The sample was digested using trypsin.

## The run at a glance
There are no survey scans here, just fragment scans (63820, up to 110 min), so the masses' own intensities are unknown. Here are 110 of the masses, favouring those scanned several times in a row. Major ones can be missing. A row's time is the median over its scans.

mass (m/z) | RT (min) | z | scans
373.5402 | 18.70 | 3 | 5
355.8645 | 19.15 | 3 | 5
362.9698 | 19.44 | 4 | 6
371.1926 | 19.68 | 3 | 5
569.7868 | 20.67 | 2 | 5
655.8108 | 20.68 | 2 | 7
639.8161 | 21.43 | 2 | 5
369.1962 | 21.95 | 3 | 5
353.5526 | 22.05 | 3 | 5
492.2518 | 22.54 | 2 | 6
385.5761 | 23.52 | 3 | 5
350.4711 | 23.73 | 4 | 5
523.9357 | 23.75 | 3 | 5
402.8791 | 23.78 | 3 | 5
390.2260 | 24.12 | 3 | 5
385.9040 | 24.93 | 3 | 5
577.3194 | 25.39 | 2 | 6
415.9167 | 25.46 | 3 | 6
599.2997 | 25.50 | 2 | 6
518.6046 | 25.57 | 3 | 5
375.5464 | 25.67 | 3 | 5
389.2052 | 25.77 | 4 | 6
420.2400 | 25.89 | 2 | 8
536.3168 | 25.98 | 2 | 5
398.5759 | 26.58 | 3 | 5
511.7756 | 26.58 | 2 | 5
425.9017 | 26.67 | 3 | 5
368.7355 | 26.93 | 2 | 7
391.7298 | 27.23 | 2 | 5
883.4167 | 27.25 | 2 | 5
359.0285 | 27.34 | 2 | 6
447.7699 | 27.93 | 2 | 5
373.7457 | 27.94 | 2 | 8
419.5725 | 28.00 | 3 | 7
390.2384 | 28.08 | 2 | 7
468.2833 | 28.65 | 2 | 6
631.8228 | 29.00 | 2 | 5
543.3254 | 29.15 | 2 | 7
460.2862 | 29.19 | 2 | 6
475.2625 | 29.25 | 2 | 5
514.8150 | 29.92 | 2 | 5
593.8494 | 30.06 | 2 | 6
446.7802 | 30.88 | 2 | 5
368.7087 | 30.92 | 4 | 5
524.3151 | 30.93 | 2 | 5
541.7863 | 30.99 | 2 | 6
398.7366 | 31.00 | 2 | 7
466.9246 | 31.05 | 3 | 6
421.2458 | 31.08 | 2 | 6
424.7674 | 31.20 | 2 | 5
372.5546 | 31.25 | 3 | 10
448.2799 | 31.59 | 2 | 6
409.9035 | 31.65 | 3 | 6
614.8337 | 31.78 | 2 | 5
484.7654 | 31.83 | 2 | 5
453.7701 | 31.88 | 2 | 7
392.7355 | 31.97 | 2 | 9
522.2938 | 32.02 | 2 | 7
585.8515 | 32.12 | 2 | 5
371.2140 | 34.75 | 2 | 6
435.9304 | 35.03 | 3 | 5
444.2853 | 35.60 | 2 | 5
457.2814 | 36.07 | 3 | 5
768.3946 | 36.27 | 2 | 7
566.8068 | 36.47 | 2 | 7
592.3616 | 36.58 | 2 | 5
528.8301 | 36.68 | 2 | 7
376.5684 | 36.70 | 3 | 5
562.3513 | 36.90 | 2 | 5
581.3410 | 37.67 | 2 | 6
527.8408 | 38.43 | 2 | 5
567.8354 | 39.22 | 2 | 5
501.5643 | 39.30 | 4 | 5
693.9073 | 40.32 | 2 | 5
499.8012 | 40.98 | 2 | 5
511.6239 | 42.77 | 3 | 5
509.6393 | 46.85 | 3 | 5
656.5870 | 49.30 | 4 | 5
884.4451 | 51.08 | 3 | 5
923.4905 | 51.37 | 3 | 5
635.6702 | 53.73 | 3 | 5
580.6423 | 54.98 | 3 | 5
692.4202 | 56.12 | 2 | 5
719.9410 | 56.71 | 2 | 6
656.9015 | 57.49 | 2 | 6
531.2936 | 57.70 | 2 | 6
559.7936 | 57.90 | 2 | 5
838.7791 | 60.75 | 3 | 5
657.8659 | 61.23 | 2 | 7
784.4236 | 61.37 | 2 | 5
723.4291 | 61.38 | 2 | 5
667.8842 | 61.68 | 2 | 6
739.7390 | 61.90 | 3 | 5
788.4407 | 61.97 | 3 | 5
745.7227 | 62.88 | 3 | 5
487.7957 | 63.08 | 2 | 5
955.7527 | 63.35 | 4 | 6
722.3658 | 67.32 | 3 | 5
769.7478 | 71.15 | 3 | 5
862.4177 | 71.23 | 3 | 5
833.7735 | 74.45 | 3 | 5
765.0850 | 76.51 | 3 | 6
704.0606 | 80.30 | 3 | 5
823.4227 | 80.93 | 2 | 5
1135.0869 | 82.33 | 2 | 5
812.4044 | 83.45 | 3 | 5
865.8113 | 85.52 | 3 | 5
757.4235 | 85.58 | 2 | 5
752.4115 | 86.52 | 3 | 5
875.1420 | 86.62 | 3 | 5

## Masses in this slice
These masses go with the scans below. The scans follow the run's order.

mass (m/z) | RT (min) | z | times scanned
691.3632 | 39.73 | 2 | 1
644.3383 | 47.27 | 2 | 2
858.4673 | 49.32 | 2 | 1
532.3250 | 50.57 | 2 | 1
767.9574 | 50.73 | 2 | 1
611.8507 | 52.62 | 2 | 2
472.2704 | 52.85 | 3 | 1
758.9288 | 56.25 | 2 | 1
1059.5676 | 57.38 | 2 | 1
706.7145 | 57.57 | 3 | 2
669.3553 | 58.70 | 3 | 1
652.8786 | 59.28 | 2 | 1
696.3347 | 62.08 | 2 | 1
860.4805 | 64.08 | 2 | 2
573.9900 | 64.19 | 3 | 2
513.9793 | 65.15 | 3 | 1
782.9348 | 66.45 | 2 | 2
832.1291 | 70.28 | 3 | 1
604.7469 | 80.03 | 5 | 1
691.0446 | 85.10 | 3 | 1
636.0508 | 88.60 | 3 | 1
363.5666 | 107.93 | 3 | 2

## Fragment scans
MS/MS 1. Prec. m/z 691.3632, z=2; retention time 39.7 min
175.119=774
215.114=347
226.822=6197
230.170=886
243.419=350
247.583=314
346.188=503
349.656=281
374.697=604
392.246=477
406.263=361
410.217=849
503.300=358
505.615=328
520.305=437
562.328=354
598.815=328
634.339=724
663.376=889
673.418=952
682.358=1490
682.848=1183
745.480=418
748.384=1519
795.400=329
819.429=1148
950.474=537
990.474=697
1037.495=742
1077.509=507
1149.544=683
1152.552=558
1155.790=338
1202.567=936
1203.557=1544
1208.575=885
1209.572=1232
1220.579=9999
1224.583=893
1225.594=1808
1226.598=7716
Best candidate: [TMTpro]-SQNGGAMSLGR, confident
What each peak is: 175.119 y1, 215.114 y2-NH3, 346.188 y7²⁺, 374.697 y8²⁺, 392.246 b1, 520.305 b2, 634.339 b3, 682.358 parent-H2O²⁺, 682.848 parent-NH3²⁺, 748.384 b5, 819.429 b6, 950.474 b7, 990.474 y10, 1037.495 b8

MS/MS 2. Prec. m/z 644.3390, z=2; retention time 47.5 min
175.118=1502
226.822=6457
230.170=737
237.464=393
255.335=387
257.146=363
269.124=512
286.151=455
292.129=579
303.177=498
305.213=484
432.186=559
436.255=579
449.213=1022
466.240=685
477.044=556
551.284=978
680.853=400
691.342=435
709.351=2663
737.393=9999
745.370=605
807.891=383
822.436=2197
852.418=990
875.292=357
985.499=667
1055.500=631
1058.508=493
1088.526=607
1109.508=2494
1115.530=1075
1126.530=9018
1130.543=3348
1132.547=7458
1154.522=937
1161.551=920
Best candidate: [TMTpro]-MN[Deamidated]GTIYQR, confident
What each peak is: 175.118 y1, 286.151 y2-NH3, 303.177 y2, 305.213 cleaved tag, 436.255 b1, 449.213 y3-NH3, 466.240 y3, 551.284 b2, 691.342 b4-H2O, 709.351 b4, 737.393 y6, 822.436 b5, 852.418 y7, 985.499 b6

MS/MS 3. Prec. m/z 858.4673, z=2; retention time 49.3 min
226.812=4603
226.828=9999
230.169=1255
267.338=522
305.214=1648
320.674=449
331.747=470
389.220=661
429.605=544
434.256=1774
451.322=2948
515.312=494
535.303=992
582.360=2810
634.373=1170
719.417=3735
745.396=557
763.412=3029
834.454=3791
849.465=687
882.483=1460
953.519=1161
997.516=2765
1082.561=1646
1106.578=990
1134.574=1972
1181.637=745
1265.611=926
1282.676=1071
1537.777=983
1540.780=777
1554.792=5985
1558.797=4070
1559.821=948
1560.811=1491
Best candidate: [TMTpro]-ETVEAYHMK[TMTpro], confident
What each peak is: 305.214 cleaved tag, 434.256 b1, 451.322 y1, 535.303 b2, 582.360 y2, 634.373 b3, 719.417 y3, 763.412 b4, 834.454 b5, 849.465 parent-H2O²⁺, 882.483 y4, 953.519 y5, 997.516 b6, 1082.561 y6, 1106.578 a7, 1134.574 b7, 1181.637 y7, 1265.611 b8, 1282.676 y8

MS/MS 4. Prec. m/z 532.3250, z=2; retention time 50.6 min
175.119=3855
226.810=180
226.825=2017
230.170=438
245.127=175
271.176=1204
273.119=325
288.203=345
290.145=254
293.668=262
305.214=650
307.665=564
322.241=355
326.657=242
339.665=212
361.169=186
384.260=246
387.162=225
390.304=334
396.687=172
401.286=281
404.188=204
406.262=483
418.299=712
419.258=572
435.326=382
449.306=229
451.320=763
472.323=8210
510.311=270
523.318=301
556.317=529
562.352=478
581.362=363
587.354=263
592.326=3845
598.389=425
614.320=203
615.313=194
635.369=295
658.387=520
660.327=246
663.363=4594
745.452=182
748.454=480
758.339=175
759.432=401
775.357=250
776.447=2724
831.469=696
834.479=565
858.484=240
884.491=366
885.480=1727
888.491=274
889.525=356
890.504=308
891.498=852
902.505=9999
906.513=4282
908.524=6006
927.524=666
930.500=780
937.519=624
Best candidate: [TMTpro]-TADAILR, confident
What each peak is: 175.119 y1, 271.176 y2-NH3, 288.203 y2, 305.214 cleaved tag, 384.260 y3-NH3, 401.286 y3, 406.262 b1, 449.306 a2, 472.323 y4, 523.318 parent-H2O²⁺, 587.354 y5, 592.326 b3, 635.369 a4, 658.387 y6, 663.363 b4, 748.454 a5, 776.447 b5, 889.525 b6

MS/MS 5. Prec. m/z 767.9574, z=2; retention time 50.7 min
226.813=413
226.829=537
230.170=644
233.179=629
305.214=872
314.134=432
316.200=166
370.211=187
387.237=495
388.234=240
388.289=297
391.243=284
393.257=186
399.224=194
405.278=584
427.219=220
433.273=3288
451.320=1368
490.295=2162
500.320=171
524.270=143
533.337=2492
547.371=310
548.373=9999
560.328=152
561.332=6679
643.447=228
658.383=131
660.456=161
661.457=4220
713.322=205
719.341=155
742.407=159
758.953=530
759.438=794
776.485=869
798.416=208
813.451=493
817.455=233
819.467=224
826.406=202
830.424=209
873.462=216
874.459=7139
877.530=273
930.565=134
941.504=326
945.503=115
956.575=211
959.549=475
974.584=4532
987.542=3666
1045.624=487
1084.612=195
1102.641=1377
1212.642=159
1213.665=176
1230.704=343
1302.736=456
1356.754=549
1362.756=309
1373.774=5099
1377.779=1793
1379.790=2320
Best candidate: [TMTpro]-QGAPTDLPK[TMTpro], confident
What each peak is: 305.214 cleaved tag, 314.134 PTD internal, 405.278 a1, 427.219 PTDL internal, 433.273 b1, 451.320 y1, 490.295 b2, 524.270 PTDLP internal, 533.337 a3, 548.373 y2, 561.332 b3, 643.447 y3-H2O, 658.383 b4, 661.457 y3, 742.407 b5-NH3, 758.953 parent-H2O²⁺, 759.438 b5, 776.485 y4, 874.459 b6, 877.530 y5, 956.575 y6-H2O, 959.549 a7, 974.584 y6, 987.542 b7, 1045.624 y7, 1102.641 y8

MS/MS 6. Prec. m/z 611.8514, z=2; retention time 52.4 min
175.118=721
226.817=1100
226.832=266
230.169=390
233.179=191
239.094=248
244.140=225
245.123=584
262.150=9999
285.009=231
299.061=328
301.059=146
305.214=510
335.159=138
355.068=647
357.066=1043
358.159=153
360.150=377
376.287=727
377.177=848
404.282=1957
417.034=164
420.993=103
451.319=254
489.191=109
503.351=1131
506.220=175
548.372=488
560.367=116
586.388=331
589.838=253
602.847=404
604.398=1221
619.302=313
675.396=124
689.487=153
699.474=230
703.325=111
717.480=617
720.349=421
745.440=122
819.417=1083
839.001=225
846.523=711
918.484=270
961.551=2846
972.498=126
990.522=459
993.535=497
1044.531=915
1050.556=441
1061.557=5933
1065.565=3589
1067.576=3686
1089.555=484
Best candidate: [TMTpro]-VVTLEDSR, confident
What each peak is: 175.118 y1, 244.140 y2-H2O, 245.123 y2-NH3, 262.150 y2, 305.214 cleaved tag, 358.159 LED internal, 360.150 y3-NH3, 376.287 a1, 377.177 y3, 404.282 b1, 489.191 y4-NH3, 503.351 b2, 506.220 y4, 586.388 b3-H2O, 602.847 parent-H2O²⁺, 604.398 b3, 619.302 y5, 689.487 a4, 699.474 b4-H2O, 703.325 y6-NH3, 717.480 b4, 720.349 y6, 819.417 y7, 846.523 b5, 961.551 b6

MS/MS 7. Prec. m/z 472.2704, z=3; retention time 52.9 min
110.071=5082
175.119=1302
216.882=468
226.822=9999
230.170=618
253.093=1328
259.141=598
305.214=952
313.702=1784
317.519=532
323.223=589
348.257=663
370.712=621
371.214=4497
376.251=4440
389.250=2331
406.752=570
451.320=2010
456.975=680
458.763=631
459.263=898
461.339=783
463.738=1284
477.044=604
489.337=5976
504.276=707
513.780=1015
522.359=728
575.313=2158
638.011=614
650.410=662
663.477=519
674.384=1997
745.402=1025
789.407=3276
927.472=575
Best candidate: [TMTpro]-AIHDVADLTR, confident
What each peak is: 110.071 immonium H, 175.119 y1, 253.093 HD internal, 259.141 y2-NH3, 305.214 cleaved tag, 313.702 b3²⁺, 348.257 a1, 371.214 b4²⁺, 376.251 b1, 389.250 y3, 461.339 a2, 463.738 y8²⁺, 489.337 b2, 504.276 y4, 513.780 b7²⁺, 575.313 y5, 674.384 y6, 789.407 y7

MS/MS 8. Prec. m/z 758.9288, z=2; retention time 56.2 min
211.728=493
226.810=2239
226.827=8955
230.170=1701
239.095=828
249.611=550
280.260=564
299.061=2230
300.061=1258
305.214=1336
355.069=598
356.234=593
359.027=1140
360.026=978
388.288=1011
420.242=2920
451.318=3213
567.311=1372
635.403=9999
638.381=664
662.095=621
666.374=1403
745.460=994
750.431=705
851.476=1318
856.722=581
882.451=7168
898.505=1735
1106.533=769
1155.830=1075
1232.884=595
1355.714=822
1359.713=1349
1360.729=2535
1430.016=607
Best candidate: [TMTpro]-DFVTDPSK[TMTpro], confident
What each peak is: 305.214 cleaved tag, 420.242 b1, 451.318 y1, 567.311 b2, 635.403 y3, 638.381 a3, 666.374 b3, 750.431 y4, 851.476 y5, 882.451 b5

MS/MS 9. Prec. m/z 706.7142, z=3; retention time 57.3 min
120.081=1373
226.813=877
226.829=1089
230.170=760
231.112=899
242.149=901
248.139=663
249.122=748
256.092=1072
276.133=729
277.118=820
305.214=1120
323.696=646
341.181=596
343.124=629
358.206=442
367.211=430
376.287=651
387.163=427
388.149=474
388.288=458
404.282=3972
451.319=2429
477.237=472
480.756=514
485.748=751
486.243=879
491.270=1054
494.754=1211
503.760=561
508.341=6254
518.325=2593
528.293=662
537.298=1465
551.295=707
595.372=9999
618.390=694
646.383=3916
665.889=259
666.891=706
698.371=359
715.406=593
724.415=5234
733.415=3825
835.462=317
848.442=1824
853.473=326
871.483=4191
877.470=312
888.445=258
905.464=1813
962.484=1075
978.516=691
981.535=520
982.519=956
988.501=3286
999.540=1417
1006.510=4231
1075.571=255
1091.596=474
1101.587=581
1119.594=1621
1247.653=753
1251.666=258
Best candidate: [TMTpro]-VNQSN[Deamidated]GTIQFESGK[TMTpro], confident
What each peak is: 120.081 immonium F, 242.149 IQ internal, 248.139 QF-CO internal, 249.122 FE-CO internal, 276.133 QF internal, 277.118 FE internal, 305.214 cleaved tag, 376.287 a1, 404.282 b1, 451.319 y1, 491.270 y6-H2O²⁺, 508.341 y2, 518.325 b2, 595.372 y3, 618.390 a3, 646.383 b3, 715.406 b4-H2O, 724.415 y4, 733.415 b4, 848.442 b5, 853.473 y5-H2O, 871.483 y5, 877.470 a6, 888.445 b6-NH3, 905.464 b6, 978.516 a7, 981.535 y6-H2O, 982.519 y6-NH3, 988.501 b7-H2O, 999.540 y6, 1006.510 b7, 1091.596 a8, 1101.587 b8-H2O, 1119.594 b8, 1247.653 b9

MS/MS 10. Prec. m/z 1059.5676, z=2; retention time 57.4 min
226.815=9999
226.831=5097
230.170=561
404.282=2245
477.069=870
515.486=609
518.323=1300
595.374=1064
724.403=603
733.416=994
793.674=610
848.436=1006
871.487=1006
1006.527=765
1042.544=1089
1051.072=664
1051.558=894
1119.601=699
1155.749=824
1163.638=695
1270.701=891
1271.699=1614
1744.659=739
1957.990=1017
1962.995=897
The same neutral mass as scan 9, in a different charge state and at about the same time. The peaks in common include scan 9's b2, b4, b5, b7, b8, y3, y4 and y5.
Best candidate: [TMTpro]-VNQSN[Deamidated]GTIQFESGK[TMTpro], confident
What each peak is: 404.282 b1, 518.323 b2, 595.374 y3, 724.403 y4, 733.416 b4, 848.436 b5, 871.487 y5, 1006.527 b7, 1051.072 parent-NH3²⁺, 1119.601 b8, 1270.701 y9

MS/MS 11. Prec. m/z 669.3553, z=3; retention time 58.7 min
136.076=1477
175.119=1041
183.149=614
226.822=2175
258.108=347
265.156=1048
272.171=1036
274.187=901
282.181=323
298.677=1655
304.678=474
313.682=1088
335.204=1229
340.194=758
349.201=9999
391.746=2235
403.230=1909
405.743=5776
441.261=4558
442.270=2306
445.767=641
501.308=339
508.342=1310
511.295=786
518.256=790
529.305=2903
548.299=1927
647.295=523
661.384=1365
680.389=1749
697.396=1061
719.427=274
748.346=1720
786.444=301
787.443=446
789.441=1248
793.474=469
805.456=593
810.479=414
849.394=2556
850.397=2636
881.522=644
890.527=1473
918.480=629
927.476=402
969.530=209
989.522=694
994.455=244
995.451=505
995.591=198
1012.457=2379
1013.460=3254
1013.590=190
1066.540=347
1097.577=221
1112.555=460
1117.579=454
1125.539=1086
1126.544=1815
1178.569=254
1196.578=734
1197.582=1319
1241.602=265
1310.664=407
Best candidate: [TMTpro]-HSPALALYTTEDVER, confident
What each peak is: 136.076 immonium Y, 175.119 y1, 265.156 b2²⁺, 282.181 PAL internal, 304.678 b3-H2O²⁺, 313.682 b3²⁺, 340.194 b4-H2O²⁺, 349.201 b4²⁺, 403.230 y3, 405.743 b5²⁺, 441.261 b6²⁺, 442.270 b1, 501.308 a2, 511.295 b2-H2O, 518.256 y4, 529.305 b2, 647.295 y5, 680.389 b10²⁺, 697.396 b4, 748.346 y6, 810.479 b5, 849.394 y7, 850.397 y7 isotope, 881.522 b6, 994.455 y8-H2O, 1012.457 y8, 1125.539 y9, 1178.569 y10-H2O, 1196.578 y10

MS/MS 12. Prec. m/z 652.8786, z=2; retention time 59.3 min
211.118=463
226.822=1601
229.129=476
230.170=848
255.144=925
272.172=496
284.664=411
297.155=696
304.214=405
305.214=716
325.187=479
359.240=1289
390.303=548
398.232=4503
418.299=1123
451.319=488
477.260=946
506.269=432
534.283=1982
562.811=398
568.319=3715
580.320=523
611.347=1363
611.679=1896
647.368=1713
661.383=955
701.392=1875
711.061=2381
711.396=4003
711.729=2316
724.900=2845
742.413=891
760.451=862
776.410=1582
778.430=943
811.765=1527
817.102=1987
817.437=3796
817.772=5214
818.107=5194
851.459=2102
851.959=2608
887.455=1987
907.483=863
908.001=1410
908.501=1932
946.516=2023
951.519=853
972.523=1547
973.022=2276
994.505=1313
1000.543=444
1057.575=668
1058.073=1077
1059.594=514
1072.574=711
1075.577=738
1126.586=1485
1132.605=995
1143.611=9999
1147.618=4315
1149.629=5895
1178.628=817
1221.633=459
Best candidate: [TMTpro]-LGEGVGELAR, fairly confident
What each peak is: 229.129 y2-NH3, 305.214 cleaved tag, 359.240 y3, 390.303 a1, 418.299 b1, 661.383 b4, 701.392 y7, 760.451 b5, 887.455 y9, 946.516 b7, 1059.594 b8

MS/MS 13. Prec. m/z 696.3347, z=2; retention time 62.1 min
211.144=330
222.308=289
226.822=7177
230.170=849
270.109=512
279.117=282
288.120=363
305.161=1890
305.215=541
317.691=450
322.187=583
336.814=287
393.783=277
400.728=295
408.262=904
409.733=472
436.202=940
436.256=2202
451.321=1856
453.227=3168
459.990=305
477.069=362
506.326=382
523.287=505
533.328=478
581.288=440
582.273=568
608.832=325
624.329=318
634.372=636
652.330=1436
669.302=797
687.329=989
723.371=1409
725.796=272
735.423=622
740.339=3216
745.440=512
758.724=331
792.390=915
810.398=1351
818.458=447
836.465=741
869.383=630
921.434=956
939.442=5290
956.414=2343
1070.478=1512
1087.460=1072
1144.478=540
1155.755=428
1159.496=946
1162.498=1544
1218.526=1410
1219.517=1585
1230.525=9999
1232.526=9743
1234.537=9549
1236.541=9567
Best candidate: [TMTpro]-MSEASEMFR, confident
What each peak is: 270.109 SEA-H2O internal, 288.120 SEA internal, 305.161 y2-NH3, 305.215 cleaved tag, 322.187 y2, 408.262 a1, 436.202 y3-NH3, 436.256 b1, 453.227 y3, 523.287 b2, 582.273 y4, 624.329 a3, 652.330 b3, 669.302 y5, 687.329 parent-H2O²⁺, 723.371 b4, 740.339 y6, 792.390 b5-H2O, 810.398 b5, 869.383 y7, 921.434 b6-H2O, 939.442 b6, 956.414 y8, 1070.478 b7

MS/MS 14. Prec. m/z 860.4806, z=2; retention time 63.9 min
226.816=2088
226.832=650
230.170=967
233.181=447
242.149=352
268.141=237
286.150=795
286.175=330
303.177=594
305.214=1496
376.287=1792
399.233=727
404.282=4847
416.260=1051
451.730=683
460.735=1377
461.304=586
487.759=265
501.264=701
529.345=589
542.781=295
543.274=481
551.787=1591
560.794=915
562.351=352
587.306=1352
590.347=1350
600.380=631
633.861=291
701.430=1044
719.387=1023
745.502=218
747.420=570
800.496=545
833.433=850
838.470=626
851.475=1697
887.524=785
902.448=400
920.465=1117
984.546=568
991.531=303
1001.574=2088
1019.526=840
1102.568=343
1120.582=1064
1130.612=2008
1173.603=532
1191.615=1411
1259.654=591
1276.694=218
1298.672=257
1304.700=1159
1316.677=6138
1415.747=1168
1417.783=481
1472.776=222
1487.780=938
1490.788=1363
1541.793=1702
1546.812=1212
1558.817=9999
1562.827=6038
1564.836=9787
Best candidate: [TMTpro]-VGEENSVTAIIQR, confident
What each peak is: 242.149 IQ internal, 286.150 y2-NH3, 286.175 TAI internal, 303.177 y2, 305.214 cleaved tag, 376.287 a1, 399.233 y3-NH3, 404.282 b1, 416.260 y3, 461.304 b2, 529.345 y4, 562.351 a3, 590.347 b3, 600.380 y5, 701.430 y6, 719.387 b4, 800.496 y7, 833.433 b5, 851.475 parent-H2O²⁺, 887.524 y8, 902.448 b6-H2O, 920.465 b6, 984.546 y9-NH3, 991.531 a7, 1001.574 y9, 1019.526 b7, 1102.568 b8-H2O, 1120.582 b8, 1130.612 y10, 1173.603 b9-H2O, 1191.615 b9, 1259.654 y11, 1298.672 y12-H2O, 1304.700 b10, 1316.677 y12, 1417.783 b11

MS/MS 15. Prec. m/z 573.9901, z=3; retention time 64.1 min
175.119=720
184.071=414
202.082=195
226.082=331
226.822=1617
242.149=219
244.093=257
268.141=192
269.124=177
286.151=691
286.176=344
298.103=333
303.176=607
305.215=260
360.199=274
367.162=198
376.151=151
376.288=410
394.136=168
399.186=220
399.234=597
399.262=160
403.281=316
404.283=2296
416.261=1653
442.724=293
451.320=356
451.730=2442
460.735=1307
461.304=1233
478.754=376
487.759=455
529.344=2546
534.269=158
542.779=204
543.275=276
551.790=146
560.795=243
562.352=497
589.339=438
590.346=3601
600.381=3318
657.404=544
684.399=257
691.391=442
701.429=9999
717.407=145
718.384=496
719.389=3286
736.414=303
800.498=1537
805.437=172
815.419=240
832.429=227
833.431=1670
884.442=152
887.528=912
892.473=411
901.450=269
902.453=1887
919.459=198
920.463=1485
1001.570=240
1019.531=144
The same neutral mass as scan 14, at another charge and at about the same time. Recurring here: that scan's y2, y3, y4, y5, y6, y7, y8 and y9.
Best candidate: [TMTpro]-VGEENSVTAIIQR, confident
What each peak is: 175.119 y1, 184.071 NS-H2O internal, 202.082 NS internal, 226.082 EN-H2O internal, 242.149 IQ internal, 244.093 EN internal, 286.151 y2-NH3, 286.176 TAI internal, 303.176 y2, 305.215 cleaved tag, 376.288 a1, 399.234 y3-NH3, 399.262 TAII internal, 404.283 b1, 416.261 y3, 461.304 b2, 529.344 y4, 562.352 a3, 590.346 b3, 600.381 y5, 684.399 y6-NH3, 691.391 a4, 701.429 y6, 719.389 b4, 800.498 y7, 805.437 a5, 815.419 b5-H2O, 833.431 b5, 887.528 y8, 892.473 a6, 902.453 b6-H2O, 920.463 b6, 1001.570 y9, 1019.531 b7

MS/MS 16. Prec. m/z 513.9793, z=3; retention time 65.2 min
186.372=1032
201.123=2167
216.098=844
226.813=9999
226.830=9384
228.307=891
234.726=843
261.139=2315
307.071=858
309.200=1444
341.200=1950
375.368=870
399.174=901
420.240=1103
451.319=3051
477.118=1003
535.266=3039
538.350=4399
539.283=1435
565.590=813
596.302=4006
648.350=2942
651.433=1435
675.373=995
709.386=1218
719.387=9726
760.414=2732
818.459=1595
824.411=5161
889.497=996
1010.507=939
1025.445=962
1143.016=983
Best candidate: [TMTpro]-N[Deamidated]DIAVAISK[TMTpro], confident
What each peak is: 420.240 b1, 451.319 y1, 535.266 b2, 538.350 y2, 648.350 b3, 651.433 y3, 719.387 b4, 818.459 b5, 889.497 b6

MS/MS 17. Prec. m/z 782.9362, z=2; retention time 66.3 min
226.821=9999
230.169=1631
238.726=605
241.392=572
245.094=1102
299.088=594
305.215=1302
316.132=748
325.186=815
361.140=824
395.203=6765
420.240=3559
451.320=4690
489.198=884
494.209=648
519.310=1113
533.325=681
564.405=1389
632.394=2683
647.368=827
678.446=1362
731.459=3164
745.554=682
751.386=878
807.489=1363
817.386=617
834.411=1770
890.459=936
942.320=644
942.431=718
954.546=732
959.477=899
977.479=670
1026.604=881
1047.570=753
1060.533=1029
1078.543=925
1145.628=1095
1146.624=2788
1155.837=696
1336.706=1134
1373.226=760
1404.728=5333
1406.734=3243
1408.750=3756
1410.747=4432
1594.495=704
Best candidate: [TMTpro]-DVLVPQVDGYR, confident
What each peak is: 305.215 cleaved tag, 325.186 VPQ internal, 395.203 y3, 420.240 b1, 519.310 b2, 632.394 b3, 731.459 b4, 817.386 y7-NH3, 834.411 y7, 1145.628 y10
Likely interfering peptide: [TMTpro]-DLNNESTPM[Oxidation]AFENIK[TMTpro] (3+), giving 451.320 y1, 533.325 b2, 564.405 y2, 647.368 b3, 678.446 y3, 807.489 y4, 977.479 b6

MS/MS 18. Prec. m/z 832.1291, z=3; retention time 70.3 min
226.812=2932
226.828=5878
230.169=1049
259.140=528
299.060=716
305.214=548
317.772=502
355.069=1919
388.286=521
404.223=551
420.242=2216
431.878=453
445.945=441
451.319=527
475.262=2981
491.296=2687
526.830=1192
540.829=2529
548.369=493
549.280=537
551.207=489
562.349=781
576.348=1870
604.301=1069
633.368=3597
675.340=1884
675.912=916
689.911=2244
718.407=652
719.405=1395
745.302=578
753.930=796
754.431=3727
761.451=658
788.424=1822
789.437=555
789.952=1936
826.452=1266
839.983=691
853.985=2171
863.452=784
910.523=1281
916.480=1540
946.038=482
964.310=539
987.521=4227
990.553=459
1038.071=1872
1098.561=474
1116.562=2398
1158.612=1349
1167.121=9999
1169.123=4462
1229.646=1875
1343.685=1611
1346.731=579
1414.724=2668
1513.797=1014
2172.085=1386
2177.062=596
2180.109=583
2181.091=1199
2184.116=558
Best candidate: [TMTpro]-DEK[TMTpro]VANLEAQLAEAQTR, confident
What each peak is: 259.140 y2-NH3, 305.214 cleaved tag, 404.223 y3, 420.242 b1, 475.262 y4, 491.296 b3²⁺, 540.829 b4²⁺, 549.280 b2, 562.349 EK[TMTpro] internal, 576.348 b5²⁺, 604.301 y5, 633.368 b6²⁺, 675.340 y6, 689.911 b7²⁺, 754.431 b8²⁺, 788.424 y7, 789.952 b9²⁺, 826.452 parent-NH3³⁺, 853.985 b10²⁺, 910.523 b11²⁺, 916.480 y8, 946.038 b12²⁺, 987.521 y9, 1038.071 y16²⁺, 1098.561 y10-H2O, 1116.562 y10, 1229.646 y11, 1343.685 y12, 1414.724 y13, 1513.797 y14

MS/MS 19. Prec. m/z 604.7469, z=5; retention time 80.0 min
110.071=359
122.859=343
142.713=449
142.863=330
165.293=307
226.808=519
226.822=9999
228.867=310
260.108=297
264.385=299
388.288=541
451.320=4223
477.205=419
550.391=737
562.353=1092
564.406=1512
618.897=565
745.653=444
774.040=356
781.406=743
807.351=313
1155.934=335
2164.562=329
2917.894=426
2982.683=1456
Best candidate: no peptide assigned

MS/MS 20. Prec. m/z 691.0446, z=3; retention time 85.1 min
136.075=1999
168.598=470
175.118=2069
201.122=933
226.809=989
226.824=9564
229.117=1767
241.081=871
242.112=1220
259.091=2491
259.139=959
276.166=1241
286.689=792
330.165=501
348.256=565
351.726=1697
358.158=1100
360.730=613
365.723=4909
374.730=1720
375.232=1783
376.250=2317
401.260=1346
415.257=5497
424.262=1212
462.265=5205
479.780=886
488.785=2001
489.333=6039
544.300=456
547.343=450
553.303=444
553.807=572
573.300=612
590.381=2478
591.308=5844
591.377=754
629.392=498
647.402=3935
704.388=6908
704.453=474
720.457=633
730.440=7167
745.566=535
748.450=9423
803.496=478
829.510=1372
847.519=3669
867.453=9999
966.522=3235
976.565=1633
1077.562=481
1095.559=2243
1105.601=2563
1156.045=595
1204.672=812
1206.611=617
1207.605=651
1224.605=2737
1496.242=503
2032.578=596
Best candidate: [TMTpro]-AITGTVEEVYLESVTR, confident
What each peak is: 136.075 immonium Y, 175.118 y1, 201.122 TV internal, 229.117 VE internal, 241.081 EE-H2O internal, 259.091 EE internal, 259.139 y2-NH3, 276.166 y2, 330.165 TVE internal, 348.256 a1, 358.158 VEE internal, 375.232 y3, 376.250 b1, 462.265 y4, 489.333 b2, 573.300 y5-H2O, 590.381 b3, 591.308 y5, 629.392 b4-H2O, 647.402 b4, 704.388 y6, 720.457 a5, 730.440 b5-H2O, 748.450 b5, 829.510 b6-H2O, 847.519 b6, 867.453 y7, 966.522 y8, 976.565 b7, 1077.562 y9-H2O, 1095.559 y9, 1105.601 b8, 1204.672 b9, 1224.605 y10

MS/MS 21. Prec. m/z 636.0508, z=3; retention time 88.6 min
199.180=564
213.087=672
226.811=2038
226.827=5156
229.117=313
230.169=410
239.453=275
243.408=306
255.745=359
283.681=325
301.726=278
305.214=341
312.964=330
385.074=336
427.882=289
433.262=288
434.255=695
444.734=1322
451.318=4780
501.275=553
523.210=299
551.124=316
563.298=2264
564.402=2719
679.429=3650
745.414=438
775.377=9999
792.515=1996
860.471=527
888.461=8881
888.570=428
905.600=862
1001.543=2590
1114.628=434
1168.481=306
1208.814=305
Best candidate: [TMTpro]-EEPDIILLDLK[TMTpro], confident
What each peak is: 213.087 PD internal, 229.117 DI internal, 305.214 cleaved tag, 434.255 b1, 451.318 y1, 563.298 b2, 564.402 y2, 679.429 y3, 775.377 b4, 792.515 y4, 860.471 a5, 888.461 b5, 888.570 y5-NH3, 905.600 y5, 1001.543 b6, 1114.628 b7

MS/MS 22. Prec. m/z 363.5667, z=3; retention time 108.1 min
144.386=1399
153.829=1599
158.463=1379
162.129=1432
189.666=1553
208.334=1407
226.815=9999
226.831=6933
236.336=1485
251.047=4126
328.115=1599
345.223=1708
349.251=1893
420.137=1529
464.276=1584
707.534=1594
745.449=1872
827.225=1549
Best candidate: no reliable match

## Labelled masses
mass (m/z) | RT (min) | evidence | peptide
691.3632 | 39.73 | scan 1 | [TMTpro]-SQNGGAMSLGR
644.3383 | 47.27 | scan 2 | [TMTpro]-MN[Deamidated]GTIYQR
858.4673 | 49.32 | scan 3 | [TMTpro]-ETVEAYHMK[TMTpro]
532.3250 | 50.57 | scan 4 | [TMTpro]-TADAILR
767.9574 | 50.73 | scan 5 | [TMTpro]-QGAPTDLPK[TMTpro]
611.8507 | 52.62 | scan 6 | [TMTpro]-VVTLEDSR
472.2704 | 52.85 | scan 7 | [TMTpro]-AIHDVADLTR
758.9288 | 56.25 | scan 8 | [TMTpro]-DFVTDPSK[TMTpro]
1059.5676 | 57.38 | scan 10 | [TMTpro]-VNQSN[Deamidated]GTIQFESGK[TMTpro]
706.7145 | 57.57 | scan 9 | [TMTpro]-VNQSN[Deamidated]GTIQFESGK[TMTpro]
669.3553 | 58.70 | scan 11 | [TMTpro]-HSPALALYTTEDVER
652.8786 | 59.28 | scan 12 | [TMTpro]-LGEGVGELAR
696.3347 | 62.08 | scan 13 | [TMTpro]-MSEASEMFR
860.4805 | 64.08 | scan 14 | [TMTpro]-VGEENSVTAIIQR
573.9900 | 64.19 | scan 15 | [TMTpro]-VGEENSVTAIIQR
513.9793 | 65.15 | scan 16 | [TMTpro]-N[Deamidated]DIAVAISK[TMTpro]
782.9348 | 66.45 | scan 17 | [TMTpro]-DVLVPQVDGYR
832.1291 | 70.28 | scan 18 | [TMTpro]-DEK[TMTpro]VANLEAQLAEAQTR
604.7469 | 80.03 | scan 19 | not assigned
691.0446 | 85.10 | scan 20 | [TMTpro]-AITGTVEEVYLESVTR
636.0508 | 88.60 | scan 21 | [TMTpro]-EEPDIILLDLK[TMTpro]
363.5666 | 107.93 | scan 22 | not assigned